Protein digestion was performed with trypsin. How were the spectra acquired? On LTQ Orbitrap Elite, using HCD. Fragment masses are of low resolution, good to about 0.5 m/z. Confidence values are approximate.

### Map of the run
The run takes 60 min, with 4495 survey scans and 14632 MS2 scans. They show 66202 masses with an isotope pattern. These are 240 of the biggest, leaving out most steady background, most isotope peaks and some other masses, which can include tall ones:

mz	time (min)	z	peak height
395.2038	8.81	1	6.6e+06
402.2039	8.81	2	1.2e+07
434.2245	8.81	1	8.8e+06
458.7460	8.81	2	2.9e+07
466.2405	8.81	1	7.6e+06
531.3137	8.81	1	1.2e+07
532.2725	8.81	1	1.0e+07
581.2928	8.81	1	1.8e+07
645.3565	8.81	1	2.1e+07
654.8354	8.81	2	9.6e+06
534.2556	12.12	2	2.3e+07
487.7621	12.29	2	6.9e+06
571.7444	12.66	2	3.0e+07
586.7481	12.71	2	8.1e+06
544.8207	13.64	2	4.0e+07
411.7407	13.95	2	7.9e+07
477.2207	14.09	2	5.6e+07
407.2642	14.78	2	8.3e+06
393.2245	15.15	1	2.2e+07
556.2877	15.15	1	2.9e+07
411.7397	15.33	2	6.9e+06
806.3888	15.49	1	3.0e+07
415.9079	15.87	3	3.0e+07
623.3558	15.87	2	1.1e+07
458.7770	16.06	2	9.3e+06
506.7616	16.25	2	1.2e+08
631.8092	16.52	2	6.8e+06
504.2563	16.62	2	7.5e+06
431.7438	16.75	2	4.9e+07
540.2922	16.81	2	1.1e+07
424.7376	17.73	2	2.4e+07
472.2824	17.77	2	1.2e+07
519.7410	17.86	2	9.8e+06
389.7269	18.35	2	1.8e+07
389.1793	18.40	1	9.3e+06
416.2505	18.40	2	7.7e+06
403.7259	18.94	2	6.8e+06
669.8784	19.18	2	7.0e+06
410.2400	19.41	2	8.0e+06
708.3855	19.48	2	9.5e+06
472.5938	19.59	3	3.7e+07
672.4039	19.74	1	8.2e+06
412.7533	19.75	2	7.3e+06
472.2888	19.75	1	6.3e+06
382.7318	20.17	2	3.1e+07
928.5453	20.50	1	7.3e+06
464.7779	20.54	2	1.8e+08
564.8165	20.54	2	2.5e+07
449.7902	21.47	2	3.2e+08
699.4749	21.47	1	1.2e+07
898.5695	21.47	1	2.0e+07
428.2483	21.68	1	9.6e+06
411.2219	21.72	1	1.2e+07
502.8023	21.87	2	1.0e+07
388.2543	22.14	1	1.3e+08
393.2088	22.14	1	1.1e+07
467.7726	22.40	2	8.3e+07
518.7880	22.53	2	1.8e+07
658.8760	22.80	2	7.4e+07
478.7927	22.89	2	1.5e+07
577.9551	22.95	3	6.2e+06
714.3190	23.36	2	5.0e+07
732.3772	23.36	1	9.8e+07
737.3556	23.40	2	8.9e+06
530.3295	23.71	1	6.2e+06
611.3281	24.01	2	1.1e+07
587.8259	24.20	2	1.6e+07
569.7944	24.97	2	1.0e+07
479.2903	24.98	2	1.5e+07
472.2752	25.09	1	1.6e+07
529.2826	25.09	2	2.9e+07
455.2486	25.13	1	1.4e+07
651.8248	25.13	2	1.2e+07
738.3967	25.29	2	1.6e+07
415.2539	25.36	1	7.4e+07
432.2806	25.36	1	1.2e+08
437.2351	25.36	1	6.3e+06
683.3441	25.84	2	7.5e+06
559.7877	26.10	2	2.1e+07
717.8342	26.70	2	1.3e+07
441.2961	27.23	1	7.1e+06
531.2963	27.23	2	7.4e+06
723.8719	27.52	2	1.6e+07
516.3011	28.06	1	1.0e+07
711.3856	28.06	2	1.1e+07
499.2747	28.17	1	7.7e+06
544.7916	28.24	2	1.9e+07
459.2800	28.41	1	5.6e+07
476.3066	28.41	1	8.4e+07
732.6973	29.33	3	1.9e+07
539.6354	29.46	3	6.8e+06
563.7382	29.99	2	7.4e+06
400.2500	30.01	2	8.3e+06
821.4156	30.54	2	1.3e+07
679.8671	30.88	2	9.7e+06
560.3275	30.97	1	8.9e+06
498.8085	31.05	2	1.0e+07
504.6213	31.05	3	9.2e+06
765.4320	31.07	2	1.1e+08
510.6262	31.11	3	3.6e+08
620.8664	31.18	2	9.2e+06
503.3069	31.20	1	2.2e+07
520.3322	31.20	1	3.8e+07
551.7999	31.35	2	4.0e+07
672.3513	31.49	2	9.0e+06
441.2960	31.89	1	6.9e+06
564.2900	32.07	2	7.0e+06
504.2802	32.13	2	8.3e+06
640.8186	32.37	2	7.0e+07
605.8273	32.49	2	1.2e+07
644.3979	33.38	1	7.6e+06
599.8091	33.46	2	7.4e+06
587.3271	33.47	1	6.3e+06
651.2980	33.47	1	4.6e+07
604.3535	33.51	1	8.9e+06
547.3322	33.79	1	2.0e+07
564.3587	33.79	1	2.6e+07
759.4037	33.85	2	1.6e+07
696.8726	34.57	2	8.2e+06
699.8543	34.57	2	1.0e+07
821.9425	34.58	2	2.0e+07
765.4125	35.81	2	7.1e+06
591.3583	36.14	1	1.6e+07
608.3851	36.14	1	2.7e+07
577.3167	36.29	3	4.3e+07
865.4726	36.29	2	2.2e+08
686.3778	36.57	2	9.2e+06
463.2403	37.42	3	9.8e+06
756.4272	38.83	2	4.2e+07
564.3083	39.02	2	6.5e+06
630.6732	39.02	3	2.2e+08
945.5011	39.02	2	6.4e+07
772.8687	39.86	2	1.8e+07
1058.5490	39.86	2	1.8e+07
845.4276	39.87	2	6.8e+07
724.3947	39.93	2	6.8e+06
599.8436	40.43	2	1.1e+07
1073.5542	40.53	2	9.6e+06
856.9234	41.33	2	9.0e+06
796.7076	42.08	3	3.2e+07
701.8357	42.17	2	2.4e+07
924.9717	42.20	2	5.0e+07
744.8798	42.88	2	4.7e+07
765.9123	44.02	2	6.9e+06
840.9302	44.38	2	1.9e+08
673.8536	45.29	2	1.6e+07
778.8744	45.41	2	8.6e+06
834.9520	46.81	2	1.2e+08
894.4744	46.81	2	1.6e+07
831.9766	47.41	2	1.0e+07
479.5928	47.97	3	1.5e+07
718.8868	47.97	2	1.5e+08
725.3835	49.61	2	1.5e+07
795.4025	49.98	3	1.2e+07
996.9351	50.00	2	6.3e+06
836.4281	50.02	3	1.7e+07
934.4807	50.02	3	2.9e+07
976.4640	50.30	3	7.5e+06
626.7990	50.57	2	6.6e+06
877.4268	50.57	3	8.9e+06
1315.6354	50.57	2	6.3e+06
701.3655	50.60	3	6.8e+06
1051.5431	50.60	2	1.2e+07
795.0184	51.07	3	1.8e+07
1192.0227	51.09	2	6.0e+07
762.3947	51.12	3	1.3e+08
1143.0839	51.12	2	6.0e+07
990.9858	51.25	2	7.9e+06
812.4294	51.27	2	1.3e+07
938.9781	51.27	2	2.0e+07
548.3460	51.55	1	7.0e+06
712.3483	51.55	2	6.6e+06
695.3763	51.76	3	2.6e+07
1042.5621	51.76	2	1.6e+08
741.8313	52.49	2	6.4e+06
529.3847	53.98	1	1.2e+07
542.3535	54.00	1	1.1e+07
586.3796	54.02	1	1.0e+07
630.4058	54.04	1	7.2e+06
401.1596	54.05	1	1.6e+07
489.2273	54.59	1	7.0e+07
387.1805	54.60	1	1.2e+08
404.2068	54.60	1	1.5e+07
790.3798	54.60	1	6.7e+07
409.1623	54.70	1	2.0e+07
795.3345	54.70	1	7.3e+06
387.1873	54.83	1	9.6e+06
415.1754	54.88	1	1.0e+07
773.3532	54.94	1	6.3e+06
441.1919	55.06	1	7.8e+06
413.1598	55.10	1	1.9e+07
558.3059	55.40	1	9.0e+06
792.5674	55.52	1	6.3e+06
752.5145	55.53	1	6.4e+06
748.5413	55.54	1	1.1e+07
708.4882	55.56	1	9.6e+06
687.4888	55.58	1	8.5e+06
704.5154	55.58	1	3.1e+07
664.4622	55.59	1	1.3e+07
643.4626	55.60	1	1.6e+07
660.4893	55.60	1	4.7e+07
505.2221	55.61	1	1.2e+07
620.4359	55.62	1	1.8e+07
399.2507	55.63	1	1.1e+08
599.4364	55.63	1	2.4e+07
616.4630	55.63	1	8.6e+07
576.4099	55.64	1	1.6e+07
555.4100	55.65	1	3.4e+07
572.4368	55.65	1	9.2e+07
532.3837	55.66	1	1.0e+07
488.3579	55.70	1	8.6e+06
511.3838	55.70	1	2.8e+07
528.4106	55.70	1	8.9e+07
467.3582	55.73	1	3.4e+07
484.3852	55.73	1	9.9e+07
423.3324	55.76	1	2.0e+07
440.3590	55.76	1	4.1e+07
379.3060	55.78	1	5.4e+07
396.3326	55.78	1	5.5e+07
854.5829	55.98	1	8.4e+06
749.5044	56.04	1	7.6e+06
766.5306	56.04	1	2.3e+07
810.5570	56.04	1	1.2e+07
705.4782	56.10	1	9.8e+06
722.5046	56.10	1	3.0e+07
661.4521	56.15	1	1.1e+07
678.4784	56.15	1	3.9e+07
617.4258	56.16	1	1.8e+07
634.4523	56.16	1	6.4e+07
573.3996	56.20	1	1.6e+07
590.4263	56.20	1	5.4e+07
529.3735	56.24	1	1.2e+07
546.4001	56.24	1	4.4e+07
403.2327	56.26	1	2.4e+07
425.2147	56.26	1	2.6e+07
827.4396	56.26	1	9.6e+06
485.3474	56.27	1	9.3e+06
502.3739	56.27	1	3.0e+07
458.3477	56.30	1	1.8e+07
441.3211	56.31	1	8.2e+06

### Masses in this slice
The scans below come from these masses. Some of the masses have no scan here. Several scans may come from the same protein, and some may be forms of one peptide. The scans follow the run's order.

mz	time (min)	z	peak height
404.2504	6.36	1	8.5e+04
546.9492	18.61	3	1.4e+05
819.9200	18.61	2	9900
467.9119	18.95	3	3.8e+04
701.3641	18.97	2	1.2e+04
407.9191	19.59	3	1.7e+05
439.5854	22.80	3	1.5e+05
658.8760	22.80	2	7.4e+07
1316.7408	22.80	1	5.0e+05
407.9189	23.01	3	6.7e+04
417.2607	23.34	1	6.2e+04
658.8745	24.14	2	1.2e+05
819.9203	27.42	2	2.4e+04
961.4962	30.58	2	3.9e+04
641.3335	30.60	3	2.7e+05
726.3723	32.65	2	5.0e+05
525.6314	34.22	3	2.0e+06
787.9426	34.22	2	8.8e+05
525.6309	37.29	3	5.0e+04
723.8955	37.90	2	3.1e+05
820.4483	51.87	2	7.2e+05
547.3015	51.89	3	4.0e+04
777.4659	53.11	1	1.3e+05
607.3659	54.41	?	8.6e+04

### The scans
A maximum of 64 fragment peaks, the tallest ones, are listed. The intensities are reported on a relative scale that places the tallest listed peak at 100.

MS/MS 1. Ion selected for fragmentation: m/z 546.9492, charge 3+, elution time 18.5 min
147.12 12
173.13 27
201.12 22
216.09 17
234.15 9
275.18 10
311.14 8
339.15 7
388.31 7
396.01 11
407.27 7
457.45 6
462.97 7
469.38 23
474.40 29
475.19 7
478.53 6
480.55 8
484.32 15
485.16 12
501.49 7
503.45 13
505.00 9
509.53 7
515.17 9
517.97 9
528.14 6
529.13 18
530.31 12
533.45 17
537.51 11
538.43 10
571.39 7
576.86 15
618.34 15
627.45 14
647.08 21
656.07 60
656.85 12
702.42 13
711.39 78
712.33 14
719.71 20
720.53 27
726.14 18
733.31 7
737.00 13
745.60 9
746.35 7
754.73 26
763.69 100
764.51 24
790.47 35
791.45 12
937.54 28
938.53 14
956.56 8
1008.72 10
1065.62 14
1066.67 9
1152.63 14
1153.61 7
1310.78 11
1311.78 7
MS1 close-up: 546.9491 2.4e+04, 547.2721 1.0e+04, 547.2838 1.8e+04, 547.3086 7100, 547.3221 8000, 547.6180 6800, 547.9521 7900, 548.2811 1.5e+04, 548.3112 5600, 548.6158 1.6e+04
Labelled peaks: y15++ at 763.69, y13++ at 656.07, y7 at 790.47, y8 at 937.54, a2 at 173.13, y8++ at 469.38, b2 at 201.12, y13-H2O++ at 647.08, y10++ at 533.45, y11++ at 576.86, y5 at 618.34, y12++ at 627.45, y11 at 1152.63, y8 isotope at 938.53, y10 at 1065.62, b8 at 702.42, y7 isotope at 791.45, y1 at 147.12, y13 at 1310.78, y7++ at 396.01, y2 at 275.18, y10 isotope at 1066.67, y9++ at 505.00, b3-H2O at 311.14, y14+++ at 480.55, y3 at 388.31, y13 isotope at 1311.78, y11 isotope at 1153.61, y15+++ at 509.53, y6 at 733.31
Best candidate: ISQGTSGAFGDTELKK
Match probability: 99%
Other possibilities: none in contention
Source protein: Cellulosome anchoring protein cohesin region (Ccel_0733, B8I7V5)

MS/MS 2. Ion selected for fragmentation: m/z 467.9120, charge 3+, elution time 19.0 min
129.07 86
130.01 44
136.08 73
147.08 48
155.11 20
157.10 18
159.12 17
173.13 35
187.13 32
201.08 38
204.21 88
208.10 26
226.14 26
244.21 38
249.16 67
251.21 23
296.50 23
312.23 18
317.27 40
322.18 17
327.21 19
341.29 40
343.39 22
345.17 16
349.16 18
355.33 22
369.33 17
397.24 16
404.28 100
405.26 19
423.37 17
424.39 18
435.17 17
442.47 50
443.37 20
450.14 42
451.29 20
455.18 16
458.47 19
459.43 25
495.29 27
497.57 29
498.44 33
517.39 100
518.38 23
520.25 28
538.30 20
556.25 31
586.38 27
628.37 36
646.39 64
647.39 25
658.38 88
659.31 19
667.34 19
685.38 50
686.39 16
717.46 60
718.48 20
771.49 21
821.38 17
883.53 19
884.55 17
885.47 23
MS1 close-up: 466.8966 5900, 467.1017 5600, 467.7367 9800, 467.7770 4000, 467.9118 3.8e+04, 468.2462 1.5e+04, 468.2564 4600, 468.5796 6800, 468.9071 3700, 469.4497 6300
Labelled peaks: y5 at 517.39, y4 at 404.28, y2 at 204.21, y6 at 646.39, y7 at 717.46, b7 at 685.38, y1 at 147.08, y3 at 317.27, b2 at 244.21, b13++ at 628.37, b3++ at 173.13, b6 at 556.25, b2-H2O at 226.14, y6 isotope at 647.39, y5 isotope at 518.38, b9 at 885.47, b7++ at 343.39, b6-H2O at 538.30, y7 isotope at 718.48, y4 isotope at 405.26, b3-H2O at 327.21, b7-H2O at 667.34, y3++ at 159.12, b7 isotope at 686.39, b3 at 345.17
Best candidate: DKTPGGEAEISIGK
Match probability: 99%
Other possibilities: none in contention
Source protein: Cellulosome anchoring protein cohesin region (Ccel_0733, B8I7V5)

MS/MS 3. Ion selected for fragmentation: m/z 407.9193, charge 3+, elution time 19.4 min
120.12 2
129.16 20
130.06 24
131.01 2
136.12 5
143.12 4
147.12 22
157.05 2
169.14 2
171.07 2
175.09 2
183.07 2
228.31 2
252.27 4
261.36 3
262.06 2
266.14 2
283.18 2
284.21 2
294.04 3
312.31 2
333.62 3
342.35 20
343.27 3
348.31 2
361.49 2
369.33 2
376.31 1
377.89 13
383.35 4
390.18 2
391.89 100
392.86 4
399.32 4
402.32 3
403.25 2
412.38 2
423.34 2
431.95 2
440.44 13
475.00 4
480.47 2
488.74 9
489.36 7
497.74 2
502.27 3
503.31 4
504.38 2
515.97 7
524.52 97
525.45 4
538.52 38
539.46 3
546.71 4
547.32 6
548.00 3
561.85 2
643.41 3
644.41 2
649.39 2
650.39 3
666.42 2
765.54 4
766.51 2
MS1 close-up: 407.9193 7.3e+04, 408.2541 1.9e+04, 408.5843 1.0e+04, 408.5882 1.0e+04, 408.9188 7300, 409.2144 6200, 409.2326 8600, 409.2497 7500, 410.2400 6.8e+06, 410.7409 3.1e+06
Labelled peaks: b7++ at 391.89, y10-H2O++ at 524.52, b10++ at 538.52, y1-NH3 at 130.06, y1 at 147.12, a1 or y1-H2O at 129.16, b6++ at 342.35, y4 or b8++ at 440.44, b9++ at 488.74, b3 at 399.32, b2-H2O at 252.27
Best candidate: RIEAGRVPPVK
Match probability: 99%
Other possibilities: none in contention
Source protein: Extracellular solute-binding protein family 1 (Ccel_1133, B8HZZ0)

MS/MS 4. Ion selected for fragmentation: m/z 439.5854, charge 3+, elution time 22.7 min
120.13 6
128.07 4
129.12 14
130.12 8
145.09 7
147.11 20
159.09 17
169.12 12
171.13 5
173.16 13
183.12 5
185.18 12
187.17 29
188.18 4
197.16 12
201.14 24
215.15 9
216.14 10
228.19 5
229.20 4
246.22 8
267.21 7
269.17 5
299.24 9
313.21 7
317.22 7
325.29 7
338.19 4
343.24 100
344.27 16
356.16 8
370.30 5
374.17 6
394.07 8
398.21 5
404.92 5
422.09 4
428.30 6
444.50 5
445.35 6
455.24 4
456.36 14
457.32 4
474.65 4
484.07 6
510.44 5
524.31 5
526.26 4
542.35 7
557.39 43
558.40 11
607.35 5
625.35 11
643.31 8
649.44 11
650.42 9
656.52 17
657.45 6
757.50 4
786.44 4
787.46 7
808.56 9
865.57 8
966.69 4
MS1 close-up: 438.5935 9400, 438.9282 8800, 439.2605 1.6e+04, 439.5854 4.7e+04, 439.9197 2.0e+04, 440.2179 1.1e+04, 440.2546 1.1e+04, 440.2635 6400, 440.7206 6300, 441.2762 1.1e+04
Labelled peaks: y3 at 343.24, y5 at 557.39, b2 at 187.17, y1 at 147.11, a2 at 159.09, y6 at 656.52, y4 at 456.36, y1-H2O at 129.12, b2-H2O at 169.12, y5 isotope at 558.40, a3 at 216.14, b8-H2O at 643.31, y2 at 246.22, y3-H2O at 325.29, y6 isotope at 657.45, y2-H2O at 228.19, b5-H2O at 398.21, y7 at 757.50, y4 isotope at 457.32, b6-H2O at 455.24
Best candidate: VSGATGSTVTIPVK
Match probability: 99%
Other possibilities: none in contention
Source protein: Cellulosome anchoring protein cohesin region (Ccel_0733, B8I7V5)

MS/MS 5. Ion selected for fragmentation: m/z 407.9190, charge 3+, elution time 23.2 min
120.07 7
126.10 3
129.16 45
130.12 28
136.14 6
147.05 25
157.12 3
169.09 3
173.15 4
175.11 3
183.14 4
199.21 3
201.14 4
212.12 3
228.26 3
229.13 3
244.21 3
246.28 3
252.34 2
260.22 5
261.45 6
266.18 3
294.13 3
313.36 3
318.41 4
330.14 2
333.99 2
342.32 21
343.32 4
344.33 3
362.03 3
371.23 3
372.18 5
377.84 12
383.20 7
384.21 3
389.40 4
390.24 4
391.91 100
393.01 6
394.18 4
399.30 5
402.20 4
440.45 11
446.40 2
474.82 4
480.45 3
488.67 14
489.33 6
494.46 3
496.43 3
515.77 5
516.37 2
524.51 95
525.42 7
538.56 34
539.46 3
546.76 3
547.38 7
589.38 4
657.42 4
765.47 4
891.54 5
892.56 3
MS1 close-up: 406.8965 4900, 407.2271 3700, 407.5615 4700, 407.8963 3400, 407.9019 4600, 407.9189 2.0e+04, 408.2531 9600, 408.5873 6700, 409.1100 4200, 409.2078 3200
Same precursor as scan 3, but 4 min later. The peaks in common include that scan's b3, b6++, b7++, b9++, b10++ and y1.
Labelled peaks: b7++ at 391.91, y10-H2O++ at 524.51, a1 or y1-H2O at 129.16, b10++ at 538.56, y1 at 147.05, b6++ at 342.32, b9++ at 488.67, y4 or b8++ at 440.45, b3 at 399.30, y2 at 246.28
Best candidate: RIEAGRVPPVK
Match probability: 99%
Other possibilities: none in contention
Source protein: Extracellular solute-binding protein family 1 (Ccel_1133, B8HZZ0)

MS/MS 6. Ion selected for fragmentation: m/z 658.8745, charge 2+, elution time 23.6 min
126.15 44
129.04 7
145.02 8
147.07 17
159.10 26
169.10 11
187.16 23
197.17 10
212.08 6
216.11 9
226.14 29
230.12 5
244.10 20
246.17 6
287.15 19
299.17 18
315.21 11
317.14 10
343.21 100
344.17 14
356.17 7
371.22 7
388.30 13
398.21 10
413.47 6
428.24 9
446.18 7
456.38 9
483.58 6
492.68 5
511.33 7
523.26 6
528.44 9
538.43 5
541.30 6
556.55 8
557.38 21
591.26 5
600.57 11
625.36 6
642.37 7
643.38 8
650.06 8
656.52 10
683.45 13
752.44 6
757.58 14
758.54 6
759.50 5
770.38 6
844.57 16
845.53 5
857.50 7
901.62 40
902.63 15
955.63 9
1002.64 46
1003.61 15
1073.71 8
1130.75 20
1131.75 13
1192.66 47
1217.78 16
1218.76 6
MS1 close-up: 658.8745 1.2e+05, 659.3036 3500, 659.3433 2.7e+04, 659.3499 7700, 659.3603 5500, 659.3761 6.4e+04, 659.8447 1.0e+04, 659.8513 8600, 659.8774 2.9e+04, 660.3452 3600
Same neutral mass as scan 4, at another charge. Recurring here: scan 4's b2, y1, y2, y3, y4, y5, y6 and y7.
Labelled peaks: y3 at 343.21, y10 at 1002.64, y9 at 901.62, b3-H2O at 226.14, a2 at 159.10, b2 at 187.16, y5 at 557.38, b3 at 244.10, y12 at 1130.75, a4 at 287.15, y1 at 147.07, y8 at 844.57, y13 at 1217.78, y9 isotope at 902.63, y10 isotope at 1003.61, y7 at 757.58, a5 at 388.30, y12 isotope at 1131.75, b4 at 315.21, b2-H2O at 169.10, y13-H2O++ at 600.57, b5-H2O at 398.21, y6 at 656.52, a3 at 216.11, y11-H2O++ at 528.44, y4 at 456.38, p-H2O++ at 650.06, b8-H2O at 643.38, y11 at 1073.71, y13 isotope at 1218.76, y2 at 246.17, y7 isotope at 758.54, y8 isotope at 845.53
Best candidate: VSGATGSTVTIPVK
Match probability: 99%
Other possibilities: none in contention
Source protein: Cellulosome anchoring protein cohesin region (Ccel_0733, B8I7V5)

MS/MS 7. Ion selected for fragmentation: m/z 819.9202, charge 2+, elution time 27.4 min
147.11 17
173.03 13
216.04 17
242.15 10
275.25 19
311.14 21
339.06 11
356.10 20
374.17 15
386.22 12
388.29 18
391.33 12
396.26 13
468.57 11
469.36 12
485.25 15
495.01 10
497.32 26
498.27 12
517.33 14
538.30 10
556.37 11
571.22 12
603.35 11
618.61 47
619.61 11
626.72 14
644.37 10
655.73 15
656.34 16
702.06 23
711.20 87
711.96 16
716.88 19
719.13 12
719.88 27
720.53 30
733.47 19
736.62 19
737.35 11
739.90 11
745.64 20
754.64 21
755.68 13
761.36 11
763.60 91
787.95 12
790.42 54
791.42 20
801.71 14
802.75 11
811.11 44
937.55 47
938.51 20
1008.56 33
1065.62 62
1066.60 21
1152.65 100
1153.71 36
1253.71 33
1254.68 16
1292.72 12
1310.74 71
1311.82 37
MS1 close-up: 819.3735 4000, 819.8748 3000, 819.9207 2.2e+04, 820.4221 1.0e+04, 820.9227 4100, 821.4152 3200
Same neutral mass as scan 1, at another charge, but 9 min later. The peaks in common include that scan's y3, y6, y7, y8, y10, y11, y13 and y15++.
Labelled peaks: y11 at 1152.65, y15++ at 763.60, y13 at 1310.74, y10 at 1065.62, y7 at 790.42, y8 at 937.55, y5 or y12-H2O++ at 618.61, p-H2O++ at 811.11, y13 isotope at 1311.82, y11 isotope at 1153.71, y9 at 1008.56, y12 at 1253.71, y14++ at 719.88, y10 isotope at 1066.60, b3-H2O at 311.14, y8 isotope at 938.51, y7 isotope at 791.42, y6 at 733.47, y2 at 275.25, y3 at 388.29, y1 at 147.11, y12 isotope at 1254.68, y4 at 517.33, y13-H2O at 1292.72, b4 at 386.22, b5-H2O or y8++ at 469.36, b6-H2O at 556.37, a7 at 603.35
Best candidate: ISQGTSGAFGDTELKK
Match probability: 99%
Other possibilities: none in contention
Source protein: Cellulosome anchoring protein cohesin region (Ccel_0733, B8I7V5)

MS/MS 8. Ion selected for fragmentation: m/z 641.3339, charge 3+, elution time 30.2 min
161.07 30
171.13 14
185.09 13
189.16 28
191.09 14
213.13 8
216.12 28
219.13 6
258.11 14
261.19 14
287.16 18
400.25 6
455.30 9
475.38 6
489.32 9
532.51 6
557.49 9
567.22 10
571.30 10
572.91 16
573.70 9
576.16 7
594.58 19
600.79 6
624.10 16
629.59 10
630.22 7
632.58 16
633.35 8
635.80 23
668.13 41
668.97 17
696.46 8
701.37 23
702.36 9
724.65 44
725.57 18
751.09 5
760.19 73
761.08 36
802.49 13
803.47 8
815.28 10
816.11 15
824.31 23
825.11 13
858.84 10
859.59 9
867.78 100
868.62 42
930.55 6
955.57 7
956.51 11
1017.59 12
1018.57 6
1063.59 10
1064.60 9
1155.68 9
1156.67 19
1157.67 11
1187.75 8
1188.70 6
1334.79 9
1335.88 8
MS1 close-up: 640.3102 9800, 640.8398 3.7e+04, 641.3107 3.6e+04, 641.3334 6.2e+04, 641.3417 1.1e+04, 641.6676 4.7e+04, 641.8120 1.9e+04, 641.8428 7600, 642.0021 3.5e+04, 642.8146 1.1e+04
Labelled peaks: y16++ at 867.78, y14++ at 760.19, y13++ at 724.65, y12++ at 668.13, a2 at 161.07, b2 at 189.16, y15++ at 824.31, y6 at 701.37, y11++ at 594.58, b2-H2O at 171.13, y2 at 261.19, b3-H2O at 258.11, y7 at 802.49, y9 at 1017.59, b6-NH3 at 571.30, y12 at 1334.79, y4 at 489.32, y6 isotope at 702.36, y7 isotope at 803.47, y11 at 1187.75, y12 isotope at 1335.88, y9 isotope at 1018.57, y8 at 930.55, b5 at 475.38, y11 isotope at 1188.70, y14-H2O++ at 751.09
Best candidate: STSQAIFGLSKTPDQ[Deamidated]VNK
Match probability: 90%
Other possibilities: STSQAIFGLSKTPDQVN[Deamidated]K (confidence 5%)
Source protein: Extracellular solute-binding protein family 1 (Ccel_1133, B8HZZ0)

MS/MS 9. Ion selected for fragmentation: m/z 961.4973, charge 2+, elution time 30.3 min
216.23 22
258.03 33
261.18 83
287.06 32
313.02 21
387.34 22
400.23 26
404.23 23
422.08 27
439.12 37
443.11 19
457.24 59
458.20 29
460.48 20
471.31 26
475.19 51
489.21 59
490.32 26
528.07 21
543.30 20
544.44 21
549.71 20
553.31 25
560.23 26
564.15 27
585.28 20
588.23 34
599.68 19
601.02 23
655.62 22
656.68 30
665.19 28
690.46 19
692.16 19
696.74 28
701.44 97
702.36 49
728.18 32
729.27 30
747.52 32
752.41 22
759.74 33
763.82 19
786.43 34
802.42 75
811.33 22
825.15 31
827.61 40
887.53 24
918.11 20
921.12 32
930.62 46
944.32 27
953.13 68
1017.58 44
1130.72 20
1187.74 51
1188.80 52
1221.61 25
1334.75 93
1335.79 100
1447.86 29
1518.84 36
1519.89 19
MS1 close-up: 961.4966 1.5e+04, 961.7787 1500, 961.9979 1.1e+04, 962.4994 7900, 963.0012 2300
Same neutral mass as scan 8, at another charge and at about the same time. The peaks in common include scan 8's y2, y4, y6, y7, y8, y9, y11 and y12.
Labelled peaks: y6 at 701.44, y12 at 1334.75, y2 at 261.18, y7 at 802.42, b5-H2O at 457.24, y4 at 489.21, y11 at 1187.74, b5 at 475.19, y6 isotope at 702.36, y8 at 930.62, y9 at 1017.58, y14 at 1518.84, b6 at 588.23, b3-H2O at 258.03, y13 at 1447.86, y4-H2O at 471.31, a6 at 560.23, y4 isotope at 490.32, b12 at 1221.61, b9-H2O at 887.53, b4 at 404.23, b4-NH3 at 387.34, y17++ at 918.11, y10 at 1130.72, y14 isotope at 1519.89
Best candidate: STSQAIFGLSKTPDQ[Deamidated]VNK
Match probability: 90%
Other possibilities: STSQAIFGLSKTPDQVN[Deamidated]K (confidence 5%)
Source protein: Extracellular solute-binding protein family 1 (Ccel_1133, B8HZZ0)

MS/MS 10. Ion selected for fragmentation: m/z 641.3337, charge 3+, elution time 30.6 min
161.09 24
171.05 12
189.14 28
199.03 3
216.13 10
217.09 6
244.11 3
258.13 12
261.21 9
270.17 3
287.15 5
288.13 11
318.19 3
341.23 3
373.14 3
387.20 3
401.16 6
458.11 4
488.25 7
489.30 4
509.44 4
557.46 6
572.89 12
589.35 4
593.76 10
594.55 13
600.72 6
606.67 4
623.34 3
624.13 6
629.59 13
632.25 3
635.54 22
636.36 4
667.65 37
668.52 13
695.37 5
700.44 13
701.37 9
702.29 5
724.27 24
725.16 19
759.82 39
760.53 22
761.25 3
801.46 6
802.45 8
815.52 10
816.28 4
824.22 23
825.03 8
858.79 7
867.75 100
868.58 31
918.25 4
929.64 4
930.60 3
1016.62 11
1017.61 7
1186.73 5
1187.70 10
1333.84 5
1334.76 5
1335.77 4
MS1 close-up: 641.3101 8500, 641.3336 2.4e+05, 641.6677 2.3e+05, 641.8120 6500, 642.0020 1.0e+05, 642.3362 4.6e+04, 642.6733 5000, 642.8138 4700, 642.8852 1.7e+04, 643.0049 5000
The same precursor as scan 8 and at about the same time. A modification may sit on another residue here, which would move the fragments between the two sites. Shared peaks include that scan's b2, y2, y12++, y13++, y14++, y15++ and y16++.
Labelled peaks: y16++ at 867.75, y14++ at 759.82, y12++ at 667.65, b2 at 189.14, y13++ at 724.27, a2 at 161.09, y15++ at 824.22, p-H2O+++ at 635.54, y6 at 700.44, b3-H2O at 258.13, b2-H2O at 171.05, y9 at 1016.62, y11++ at 593.76, y2 at 261.21, y9 isotope at 1017.61, y7 at 801.46, y12 at 1333.84, y11 at 1186.73, y12 isotope at 1334.76, b6 at 589.35, y17++ at 918.25, y8 at 929.64, b4-H2O at 387.20, y2-NH3 at 244.11
Best candidate: STSQ[Deamidated]AIFGLSKTPDQVNK
Match probability: 80%
Other possibilities: STSQAIFGLSKTPDQ[Deamidated]VNK (confidence 10%)
Source protein: Extracellular solute-binding protein family 1 (Ccel_1133, B8HZZ0)

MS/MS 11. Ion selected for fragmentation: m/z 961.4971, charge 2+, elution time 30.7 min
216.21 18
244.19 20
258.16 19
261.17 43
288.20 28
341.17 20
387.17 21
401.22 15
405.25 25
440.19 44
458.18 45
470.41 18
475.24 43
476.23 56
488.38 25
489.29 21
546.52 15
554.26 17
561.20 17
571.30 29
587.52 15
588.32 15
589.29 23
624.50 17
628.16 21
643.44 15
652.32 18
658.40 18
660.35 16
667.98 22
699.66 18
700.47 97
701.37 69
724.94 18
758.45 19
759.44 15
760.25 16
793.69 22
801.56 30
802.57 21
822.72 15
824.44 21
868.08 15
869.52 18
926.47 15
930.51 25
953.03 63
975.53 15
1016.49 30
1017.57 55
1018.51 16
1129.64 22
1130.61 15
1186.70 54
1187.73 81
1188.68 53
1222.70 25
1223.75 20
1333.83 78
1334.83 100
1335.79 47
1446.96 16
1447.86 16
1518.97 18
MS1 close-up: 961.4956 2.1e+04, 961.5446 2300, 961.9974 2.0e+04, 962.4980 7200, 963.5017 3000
Labelled peaks: y6 at 700.47, y12 at 1333.83, b5 at 476.23, y11 at 1186.70, b5-H2O at 458.18, y2 at 261.17, y9 at 1016.49, y7 at 801.56, b6-H2O at 571.30, b12 at 1222.70, y4 at 488.38, b4 at 405.25, b6 at 589.29, y10 at 1129.64, b4-H2O at 387.17, b12 isotope at 1223.75, y2-NH3 at 244.19, b3-H2O at 258.16, y4-H2O at 470.41, y13 at 1446.96, y13 isotope at 1447.86, y10 isotope at 1130.61, b10-H2O at 975.53
Best candidate: STSQ[Deamidated]AIFGLSKTPDQVNK
Match probability: 90%
Other possibilities: STSQAIFGLSKTPDQ[Deamidated]VNK (confidence 5%)
Source protein: Extracellular solute-binding protein family 1 (Ccel_1133, B8HZZ0)

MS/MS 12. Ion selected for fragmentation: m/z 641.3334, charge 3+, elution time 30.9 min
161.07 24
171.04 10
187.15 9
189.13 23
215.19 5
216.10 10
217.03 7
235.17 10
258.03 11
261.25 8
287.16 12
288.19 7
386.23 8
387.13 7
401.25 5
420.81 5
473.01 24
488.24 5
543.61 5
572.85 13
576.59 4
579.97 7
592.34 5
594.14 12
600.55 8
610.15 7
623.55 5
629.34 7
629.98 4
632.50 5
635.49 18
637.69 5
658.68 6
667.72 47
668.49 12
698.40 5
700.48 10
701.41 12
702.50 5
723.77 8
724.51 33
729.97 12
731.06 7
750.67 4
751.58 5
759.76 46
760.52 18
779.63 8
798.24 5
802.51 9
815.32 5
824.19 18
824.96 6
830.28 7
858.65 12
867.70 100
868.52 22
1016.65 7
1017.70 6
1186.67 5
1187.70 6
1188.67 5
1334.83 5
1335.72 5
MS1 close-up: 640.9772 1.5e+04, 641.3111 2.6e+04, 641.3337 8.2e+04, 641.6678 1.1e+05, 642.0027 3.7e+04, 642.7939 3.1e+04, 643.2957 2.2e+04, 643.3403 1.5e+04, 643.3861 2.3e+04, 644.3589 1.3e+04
The same precursor as scan 8. Recurring here: scan 8's y11, y11++, y12, y12++, y13++, y14++, y15++ and y16++.
Labelled peaks: y16++ at 867.70, y12++ at 667.72, y14++ at 759.76, y13++ at 724.51, a2 at 161.07, b2 at 189.13, p-H2O+++ at 635.49, y15++ at 824.19, y16-H2O++ at 858.65, y6 at 701.41, y11++ at 594.14, b3-H2O at 258.03, b2-H2O at 171.04, y7 at 802.51, y2 at 261.25, b4-H2O at 386.23, y11 at 1187.70, y12 at 1334.83, y12 isotope at 1335.72, y11 isotope at 1188.67, y6 isotope at 702.50
Best candidate: STSQAIFGLSKTPDQ[Deamidated]VNK
Match probability: 60%
Other possibilities: STSQAIFGLSKTPDQVN[Deamidated]K (confidence 5%)
Source protein: Extracellular solute-binding protein family 1 (Ccel_1133, B8HZZ0), if the peptide is right

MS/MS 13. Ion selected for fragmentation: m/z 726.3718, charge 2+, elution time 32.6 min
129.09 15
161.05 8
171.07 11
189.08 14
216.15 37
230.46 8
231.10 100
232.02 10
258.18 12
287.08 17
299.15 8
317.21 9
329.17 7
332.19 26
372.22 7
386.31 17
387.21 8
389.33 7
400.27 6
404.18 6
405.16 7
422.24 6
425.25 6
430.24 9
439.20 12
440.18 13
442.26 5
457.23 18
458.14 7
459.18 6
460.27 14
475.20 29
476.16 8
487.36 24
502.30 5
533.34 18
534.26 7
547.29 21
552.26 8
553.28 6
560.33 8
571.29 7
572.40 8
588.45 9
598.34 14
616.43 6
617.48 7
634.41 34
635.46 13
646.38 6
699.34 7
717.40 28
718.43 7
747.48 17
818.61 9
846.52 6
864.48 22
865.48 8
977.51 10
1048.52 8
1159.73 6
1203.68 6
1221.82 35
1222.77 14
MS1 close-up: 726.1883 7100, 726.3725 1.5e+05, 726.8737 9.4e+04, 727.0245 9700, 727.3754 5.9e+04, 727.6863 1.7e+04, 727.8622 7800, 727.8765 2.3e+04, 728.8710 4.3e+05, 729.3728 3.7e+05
Against scan 8, the neutral mass is about 470.25 Da lighter. Shared peaks include scan 8's b2 and b5. Moved by the same mass: scan 8's y6 to 231.10 (y2 here), y7 to 332.19 (y3 here), y8 to 460.27 (y4 here), y9 to 547.29 (y5 here), y12 to 864.48 (y8 here).
Labelled peaks: y2 at 231.10, b12 at 1221.82, b5 at 475.20, y3 at 332.19, y8 at 864.48, y5 at 547.29, b5-H2O at 457.23, b4-H2O at 386.31, y4 at 460.27, b12 isotope at 1222.77, b2 at 189.08, b3-H2O at 258.18, b2-H2O at 171.07, y9 at 977.51, b6 at 588.45, y8 isotope at 865.48, a6 at 560.33, a2 at 161.05, b5 isotope at 476.16, y10 at 1048.52, y7-H2O at 699.34, b6-NH3 at 571.29, b4 at 404.18, y8-H2O at 846.52, b12-H2O at 1203.68, y4-H2O at 442.26
Best candidate: STSQAIFGLSKTPD
Match probability: 99%
Other possibilities: none in contention
Source protein: Extracellular solute-binding protein family 1 (Ccel_1133, B8HZZ0)

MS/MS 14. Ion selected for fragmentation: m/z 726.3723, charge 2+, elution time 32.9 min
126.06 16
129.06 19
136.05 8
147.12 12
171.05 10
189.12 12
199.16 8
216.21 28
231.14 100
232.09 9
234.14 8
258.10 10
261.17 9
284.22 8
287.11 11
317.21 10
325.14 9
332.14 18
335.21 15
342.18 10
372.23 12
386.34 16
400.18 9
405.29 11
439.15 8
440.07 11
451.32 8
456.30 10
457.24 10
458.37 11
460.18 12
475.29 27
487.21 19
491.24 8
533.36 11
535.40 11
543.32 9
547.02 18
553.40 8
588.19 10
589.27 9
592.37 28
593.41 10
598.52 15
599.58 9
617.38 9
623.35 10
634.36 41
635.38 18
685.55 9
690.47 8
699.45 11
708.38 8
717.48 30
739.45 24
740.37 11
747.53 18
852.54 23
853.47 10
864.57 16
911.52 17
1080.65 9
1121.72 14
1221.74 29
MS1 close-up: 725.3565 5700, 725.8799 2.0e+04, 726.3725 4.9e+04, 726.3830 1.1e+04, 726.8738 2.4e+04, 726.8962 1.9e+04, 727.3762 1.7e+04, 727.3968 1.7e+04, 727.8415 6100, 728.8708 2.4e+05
The same precursor as scan 13 and at about the same time. Shared peaks include that scan's b2, b5, b6, b12, y2, y3, y4 and y8.
Labelled peaks: y2 at 231.14, b12 at 1221.74, b5 at 475.29, y3 at 332.14, y8 at 864.57, b4-H2O at 386.34, y4 at 460.18, b2 at 189.12, b5-NH3 at 458.37, y7-H2O at 699.45, b3-H2O at 258.10, b6 at 588.19, b2-H2O at 171.05
Best candidate: STSQAIFGLSKTPD
Match probability: 99%
Other possibilities: none in contention
Source protein: Extracellular solute-binding protein family 1 (Ccel_1133, B8HZZ0)

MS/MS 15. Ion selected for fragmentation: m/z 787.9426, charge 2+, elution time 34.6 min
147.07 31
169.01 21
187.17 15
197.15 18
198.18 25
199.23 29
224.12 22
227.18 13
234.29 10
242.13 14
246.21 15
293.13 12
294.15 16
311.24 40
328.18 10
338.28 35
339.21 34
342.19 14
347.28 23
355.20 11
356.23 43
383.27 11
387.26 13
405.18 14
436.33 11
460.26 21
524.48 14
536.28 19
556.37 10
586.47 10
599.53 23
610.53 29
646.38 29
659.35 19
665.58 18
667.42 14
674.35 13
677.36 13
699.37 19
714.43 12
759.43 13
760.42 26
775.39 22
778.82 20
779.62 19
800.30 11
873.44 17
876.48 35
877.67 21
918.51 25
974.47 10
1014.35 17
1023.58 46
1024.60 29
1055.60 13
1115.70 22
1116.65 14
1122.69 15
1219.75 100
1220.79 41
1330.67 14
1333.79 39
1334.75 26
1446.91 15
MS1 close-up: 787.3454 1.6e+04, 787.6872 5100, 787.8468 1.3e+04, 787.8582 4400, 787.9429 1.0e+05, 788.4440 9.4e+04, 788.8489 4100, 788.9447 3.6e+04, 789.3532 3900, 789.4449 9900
Labelled peaks: y11 at 1219.75, y9 at 1023.58, b3 at 356.23, y11 isotope at 1220.79, y12 at 1333.79, y8 at 876.48, b3-H2O at 338.28, y1 at 147.07, y6 at 646.38, y9 isotope at 1024.60, y11++ at 610.53, y12 isotope at 1334.75, y3 at 347.28, y7 at 775.39, b10 at 1115.70, b2-H2O at 224.12, y4 at 460.26, y8 isotope at 877.67, p-H2O++ at 778.82, b6 at 699.37, b12++ at 665.58, y13 at 1446.91, y2 at 246.21, y10 at 1122.69, b10 isotope at 1116.65, y12++ at 667.42, b2 at 242.13, b4-NH3 at 436.33, a3 at 328.18
Best candidate: KINPVFTEGEITVK
Match probability: 99%
Other possibilities: none in contention
Source protein: Cellulosome anchoring protein cohesin region (Ccel_0733, B8I7V5)

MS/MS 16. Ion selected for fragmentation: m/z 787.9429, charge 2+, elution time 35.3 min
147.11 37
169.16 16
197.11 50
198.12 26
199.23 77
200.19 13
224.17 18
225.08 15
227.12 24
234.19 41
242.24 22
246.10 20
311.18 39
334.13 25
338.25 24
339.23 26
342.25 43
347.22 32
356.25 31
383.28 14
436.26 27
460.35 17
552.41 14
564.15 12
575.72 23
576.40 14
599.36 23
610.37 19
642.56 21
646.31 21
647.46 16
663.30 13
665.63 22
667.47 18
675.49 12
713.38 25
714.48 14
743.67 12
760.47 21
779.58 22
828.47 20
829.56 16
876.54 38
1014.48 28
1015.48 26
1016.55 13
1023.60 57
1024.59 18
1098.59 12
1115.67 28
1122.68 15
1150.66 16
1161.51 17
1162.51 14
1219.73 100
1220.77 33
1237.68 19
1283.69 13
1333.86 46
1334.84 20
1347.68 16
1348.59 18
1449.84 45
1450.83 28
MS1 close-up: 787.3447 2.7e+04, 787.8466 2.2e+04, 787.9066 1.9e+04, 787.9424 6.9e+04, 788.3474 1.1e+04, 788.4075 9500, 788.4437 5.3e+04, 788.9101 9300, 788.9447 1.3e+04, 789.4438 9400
Same precursor as scan 15. Recurring here: that scan's y6, y8, y9, y10, y11, y11++, y12 and y12++.
Labelled peaks: y11 at 1219.73, y9 at 1023.60, y12 at 1333.86, y8 at 876.54, y1 at 147.11, y11 isotope at 1220.77, y3 at 347.22, b3 at 356.25, b10 at 1115.67, b4-NH3 at 436.26, b3-NH3 at 339.23, b3-H2O at 338.25, b12++ at 665.63, b2 at 242.24, y6 at 646.31, y12 isotope at 1334.84, y2 at 246.10, y11++ at 610.37, y9 isotope at 1024.59, y12++ at 667.47, b2-H2O at 224.17, y4 at 460.35, y10 at 1122.68, b5 at 552.41, b10-NH3 at 1098.59
Best candidate: KINPVFTEGEITVK
Match probability: 99%
Other possibilities: none in contention
Source protein: Cellulosome anchoring protein cohesin region (Ccel_0733, B8I7V5)

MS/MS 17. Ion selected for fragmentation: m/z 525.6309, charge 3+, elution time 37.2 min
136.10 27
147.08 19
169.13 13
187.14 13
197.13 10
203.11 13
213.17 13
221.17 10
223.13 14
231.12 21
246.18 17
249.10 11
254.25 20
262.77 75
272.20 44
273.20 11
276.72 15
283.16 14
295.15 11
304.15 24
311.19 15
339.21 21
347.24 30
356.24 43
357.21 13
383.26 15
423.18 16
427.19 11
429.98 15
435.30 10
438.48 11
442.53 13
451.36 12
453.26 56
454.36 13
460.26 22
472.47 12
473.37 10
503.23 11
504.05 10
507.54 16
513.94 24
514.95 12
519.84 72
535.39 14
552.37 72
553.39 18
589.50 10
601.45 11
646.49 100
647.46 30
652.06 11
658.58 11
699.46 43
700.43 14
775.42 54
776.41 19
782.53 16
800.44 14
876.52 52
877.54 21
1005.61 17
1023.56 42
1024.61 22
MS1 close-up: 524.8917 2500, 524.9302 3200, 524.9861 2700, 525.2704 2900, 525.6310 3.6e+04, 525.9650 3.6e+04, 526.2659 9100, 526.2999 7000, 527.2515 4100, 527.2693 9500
The same neutral mass as scan 15, at another charge, but 3 min later. The peaks in common include that scan's y1, y2, y3, y4, y6, y7, y8 and y9.
Labelled peaks: y6 at 646.49, b5 at 552.37, p-H2O+++ at 519.84, b4 at 453.26, y7 at 775.42, y8 at 876.52, b6 at 699.46, b3 at 356.24, y9 at 1023.56, y6 isotope at 647.46, y3 at 347.24, y4 at 460.26, y9 isotope at 1024.61, y8 isotope at 877.54, b3-NH3 at 339.21, y1 at 147.08, y7 isotope at 776.41, b5 isotope at 553.39, y2 at 246.18, b5++ at 276.72, b6 isotope at 700.43, b7 at 800.44, b4 isotope at 454.36, b3 isotope at 357.21, y5++ at 295.15, y5 at 589.50, b4-H2O at 435.30
Best candidate: KINPVFTEGEITVK
Match probability: 99%
Other possibilities: none in contention
Source protein: Cellulosome anchoring protein cohesin region (Ccel_0733, B8I7V5)

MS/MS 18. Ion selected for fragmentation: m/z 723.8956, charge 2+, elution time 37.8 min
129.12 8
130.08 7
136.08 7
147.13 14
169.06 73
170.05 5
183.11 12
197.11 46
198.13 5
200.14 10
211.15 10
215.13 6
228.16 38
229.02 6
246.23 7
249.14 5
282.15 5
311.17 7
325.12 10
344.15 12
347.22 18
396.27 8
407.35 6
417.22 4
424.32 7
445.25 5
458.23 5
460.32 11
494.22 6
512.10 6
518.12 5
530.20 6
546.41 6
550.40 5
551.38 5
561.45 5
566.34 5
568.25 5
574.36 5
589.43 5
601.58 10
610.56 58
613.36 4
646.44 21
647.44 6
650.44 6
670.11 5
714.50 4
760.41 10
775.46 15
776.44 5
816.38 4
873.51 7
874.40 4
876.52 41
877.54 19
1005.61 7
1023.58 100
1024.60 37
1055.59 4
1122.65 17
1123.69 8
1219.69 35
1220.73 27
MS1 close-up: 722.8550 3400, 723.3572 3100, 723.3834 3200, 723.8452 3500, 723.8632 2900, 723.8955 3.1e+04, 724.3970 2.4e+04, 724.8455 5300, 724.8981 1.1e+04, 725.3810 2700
Compared with scan 15, the neutral mass is about 128.09 Da lighter. Shared peaks include scan 15's y4, y6, y7, y8, y9, y10, y11 and y11++. Moved by the same mass: that scan's b3 to 228.16 (b2 here).
Labelled peaks: y9 at 1023.58, y11++ at 610.56, y8 at 876.52, b2 at 228.16, y9 isotope at 1024.60, y11 at 1219.69, y11 isotope at 1220.73, y6 at 646.44, y8 isotope at 877.54, y3 at 347.22, y10 at 1122.65, y7 at 775.46, y1 at 147.13, y4 at 460.32, y11-H2O++ at 601.58, b2-NH3 at 211.15, b3 at 325.12, a2 at 200.14, y10 isotope at 1123.69, a4 at 396.27, y1-H2O at 129.12, b4 at 424.32, y2 at 246.23, y9-H2O at 1005.61, y6 isotope at 647.44, b4-NH3 at 407.35, y5 at 589.43, y7 isotope at 776.44
Best candidate: INPVFTEGEITVK
Match probability: 99%
Other possibilities: none in contention
Source protein: Cellulosome anchoring protein cohesin region (Ccel_0733, B8I7V5)

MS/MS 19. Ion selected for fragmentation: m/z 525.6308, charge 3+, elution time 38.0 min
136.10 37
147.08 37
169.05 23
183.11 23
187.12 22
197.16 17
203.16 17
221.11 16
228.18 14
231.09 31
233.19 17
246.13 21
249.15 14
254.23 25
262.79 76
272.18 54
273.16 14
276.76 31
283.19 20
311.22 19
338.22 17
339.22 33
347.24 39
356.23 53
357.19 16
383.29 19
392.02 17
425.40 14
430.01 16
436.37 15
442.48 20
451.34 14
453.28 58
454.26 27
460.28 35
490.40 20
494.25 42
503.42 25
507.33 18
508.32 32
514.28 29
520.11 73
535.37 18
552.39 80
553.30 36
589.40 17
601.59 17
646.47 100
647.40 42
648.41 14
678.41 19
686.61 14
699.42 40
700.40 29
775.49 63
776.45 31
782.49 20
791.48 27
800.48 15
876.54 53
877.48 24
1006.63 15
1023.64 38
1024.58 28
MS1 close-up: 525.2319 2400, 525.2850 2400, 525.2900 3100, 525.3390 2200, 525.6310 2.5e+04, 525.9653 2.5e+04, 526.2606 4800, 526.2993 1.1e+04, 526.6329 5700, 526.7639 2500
The same neutral mass as scan 15, at another charge, but 3 min later. Recurring here: scan 15's y1, y2, y3, y4, y6, y7, y8 and y9.
Labelled peaks: y6 at 646.47, b5 at 552.39, y7 at 775.49, b4 at 453.28, b3 at 356.23, y8 at 876.54, y6 isotope at 647.40, b9++ at 494.25, b6 at 699.42, y3 at 347.24, y9 at 1023.64, y1 at 147.08, b5 isotope at 553.30, y4 at 460.28, b3-NH3 at 339.22, b5++ at 276.76, y7 isotope at 776.45, y9 isotope at 1024.58, y9-H2O++ at 503.42, y8 isotope at 877.48, y2 at 246.13, b7-H2O at 782.49, b5-NH3 at 535.37, y5 at 589.40, b3-H2O at 338.22, b3 isotope at 357.19, b7 at 800.48, y2-H2O at 228.18
Best candidate: KINPVFTEGEITVK
Match probability: 99%
Other possibilities: none in contention
Source protein: Cellulosome anchoring protein cohesin region (Ccel_0733, B8I7V5)

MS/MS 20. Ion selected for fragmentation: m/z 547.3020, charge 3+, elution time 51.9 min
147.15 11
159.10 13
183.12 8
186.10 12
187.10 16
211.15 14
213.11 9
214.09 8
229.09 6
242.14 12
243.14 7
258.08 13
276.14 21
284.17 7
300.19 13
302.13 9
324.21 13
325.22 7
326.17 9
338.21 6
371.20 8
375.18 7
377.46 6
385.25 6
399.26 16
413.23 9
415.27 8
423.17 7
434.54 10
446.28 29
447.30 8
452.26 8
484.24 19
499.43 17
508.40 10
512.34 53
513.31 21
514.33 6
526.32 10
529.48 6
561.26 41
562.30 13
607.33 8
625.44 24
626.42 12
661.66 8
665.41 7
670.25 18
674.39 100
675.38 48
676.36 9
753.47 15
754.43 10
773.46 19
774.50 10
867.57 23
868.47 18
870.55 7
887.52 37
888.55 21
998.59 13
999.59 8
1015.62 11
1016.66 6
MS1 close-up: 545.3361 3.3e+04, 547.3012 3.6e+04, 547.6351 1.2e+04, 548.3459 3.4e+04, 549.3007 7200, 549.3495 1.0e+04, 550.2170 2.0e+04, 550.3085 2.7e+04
Labelled peaks: y6 at 674.39, b5 at 512.34, y6 isotope at 675.38, y5 at 561.26, y8 at 887.52, y4 at 446.28, b6 at 625.44, b8 at 867.57, y2 at 276.14, y8 isotope at 888.55, b5 isotope at 513.31, y7 at 773.46, y12++ at 670.25, y9-H2O++ at 499.43, b2 at 187.10, b4 at 399.26, b7 at 753.47, y5 isotope at 562.30, a2 at 159.10, b6 isotope at 626.42, y9 at 1015.62, y1 at 147.15, y7 isotope at 774.50, b8++ at 434.54, y9++ at 508.40, b3 at 302.13, y4 isotope at 447.30, b6-H2O at 607.33, a4 at 371.20, y3 at 375.18, y8-NH3 at 870.55, b3-H2O at 284.17, y9 isotope at 1016.66, b7++ at 377.46
Best candidate: VSDPLLQNVLDAVEK
Match probability: 99%
Other possibilities: none in contention
Source protein: Extracellular solute-binding protein family 1 (Ccel_1133, B8HZZ0)

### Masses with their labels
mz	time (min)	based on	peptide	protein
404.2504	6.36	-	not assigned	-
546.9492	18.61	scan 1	ISQGTSGAFGDTELKK	Cellulosome anchoring protein cohesin region (B8I7V5)
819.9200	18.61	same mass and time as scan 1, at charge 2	ISQGTSGAFGDTELKK	Cellulosome anchoring protein cohesin region (B8I7V5)
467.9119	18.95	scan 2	DKTPGGEAEISIGK	Cellulosome anchoring protein cohesin region (B8I7V5)
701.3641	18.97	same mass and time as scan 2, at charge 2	DKTPGGEAEISIGK	Cellulosome anchoring protein cohesin region (B8I7V5)
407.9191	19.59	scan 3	RIEAGRVPPVK	Extracellular solute-binding protein family 1 (B8HZZ0)
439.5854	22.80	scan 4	VSGATGSTVTIPVK	Cellulosome anchoring protein cohesin region (B8I7V5)
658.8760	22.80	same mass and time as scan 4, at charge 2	VSGATGSTVTIPVK	Cellulosome anchoring protein cohesin region (B8I7V5)
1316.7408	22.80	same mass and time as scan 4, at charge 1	VSGATGSTVTIPVK	Cellulosome anchoring protein cohesin region (B8I7V5)
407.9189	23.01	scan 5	RIEAGRVPPVK	Extracellular solute-binding protein family 1 (B8HZZ0)
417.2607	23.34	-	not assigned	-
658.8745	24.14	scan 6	VSGATGSTVTIPVK	Cellulosome anchoring protein cohesin region (B8I7V5)
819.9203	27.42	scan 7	ISQGTSGAFGDTELKK	Cellulosome anchoring protein cohesin region (B8I7V5)
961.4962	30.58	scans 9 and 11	STSQ[Deamidated]AIFGLSKTPDQVNK (site uncertain)	Extracellular solute-binding protein family 1 (B8HZZ0)
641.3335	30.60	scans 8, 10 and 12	STSQAIFGLSKTPDQ[Deamidated]VNK (site uncertain)	Extracellular solute-binding protein family 1 (B8HZZ0)
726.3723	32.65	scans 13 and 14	STSQAIFGLSKTPD	Extracellular solute-binding protein family 1 (B8HZZ0)
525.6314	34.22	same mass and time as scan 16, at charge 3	KINPVFTEGEITVK	Cellulosome anchoring protein cohesin region (B8I7V5)
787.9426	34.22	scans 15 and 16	KINPVFTEGEITVK	Cellulosome anchoring protein cohesin region (B8I7V5)
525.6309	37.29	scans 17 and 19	KINPVFTEGEITVK	Cellulosome anchoring protein cohesin region (B8I7V5)
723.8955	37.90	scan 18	INPVFTEGEITVK	Cellulosome anchoring protein cohesin region (B8I7V5)
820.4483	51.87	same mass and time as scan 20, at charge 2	VSDPLLQNVLDAVEK	Extracellular solute-binding protein family 1 (B8HZZ0)
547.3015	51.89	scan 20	VSDPLLQNVLDAVEK	Extracellular solute-binding protein family 1 (B8HZZ0)
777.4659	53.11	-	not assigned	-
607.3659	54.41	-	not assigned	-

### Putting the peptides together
- Scans 1, 2, 4, 6, 7, 15, 16, 17, 18 and 19: 5 peptides of Cellulosome anchoring protein cohesin region (Ccel_0733, B8I7V5). These scans cover residues 85-112 and 202-230 of its 230 residues.
- Scans 3, 5, 8, 9, 10, 11, 13, 14 and 20: 4 peptides of Extracellular solute-binding protein family 1 (Ccel_1133, B8HZZ0). These scans cover residues 372-382, 386-400 and 422-439 of its 451 residues. Scan 12 may belong here too.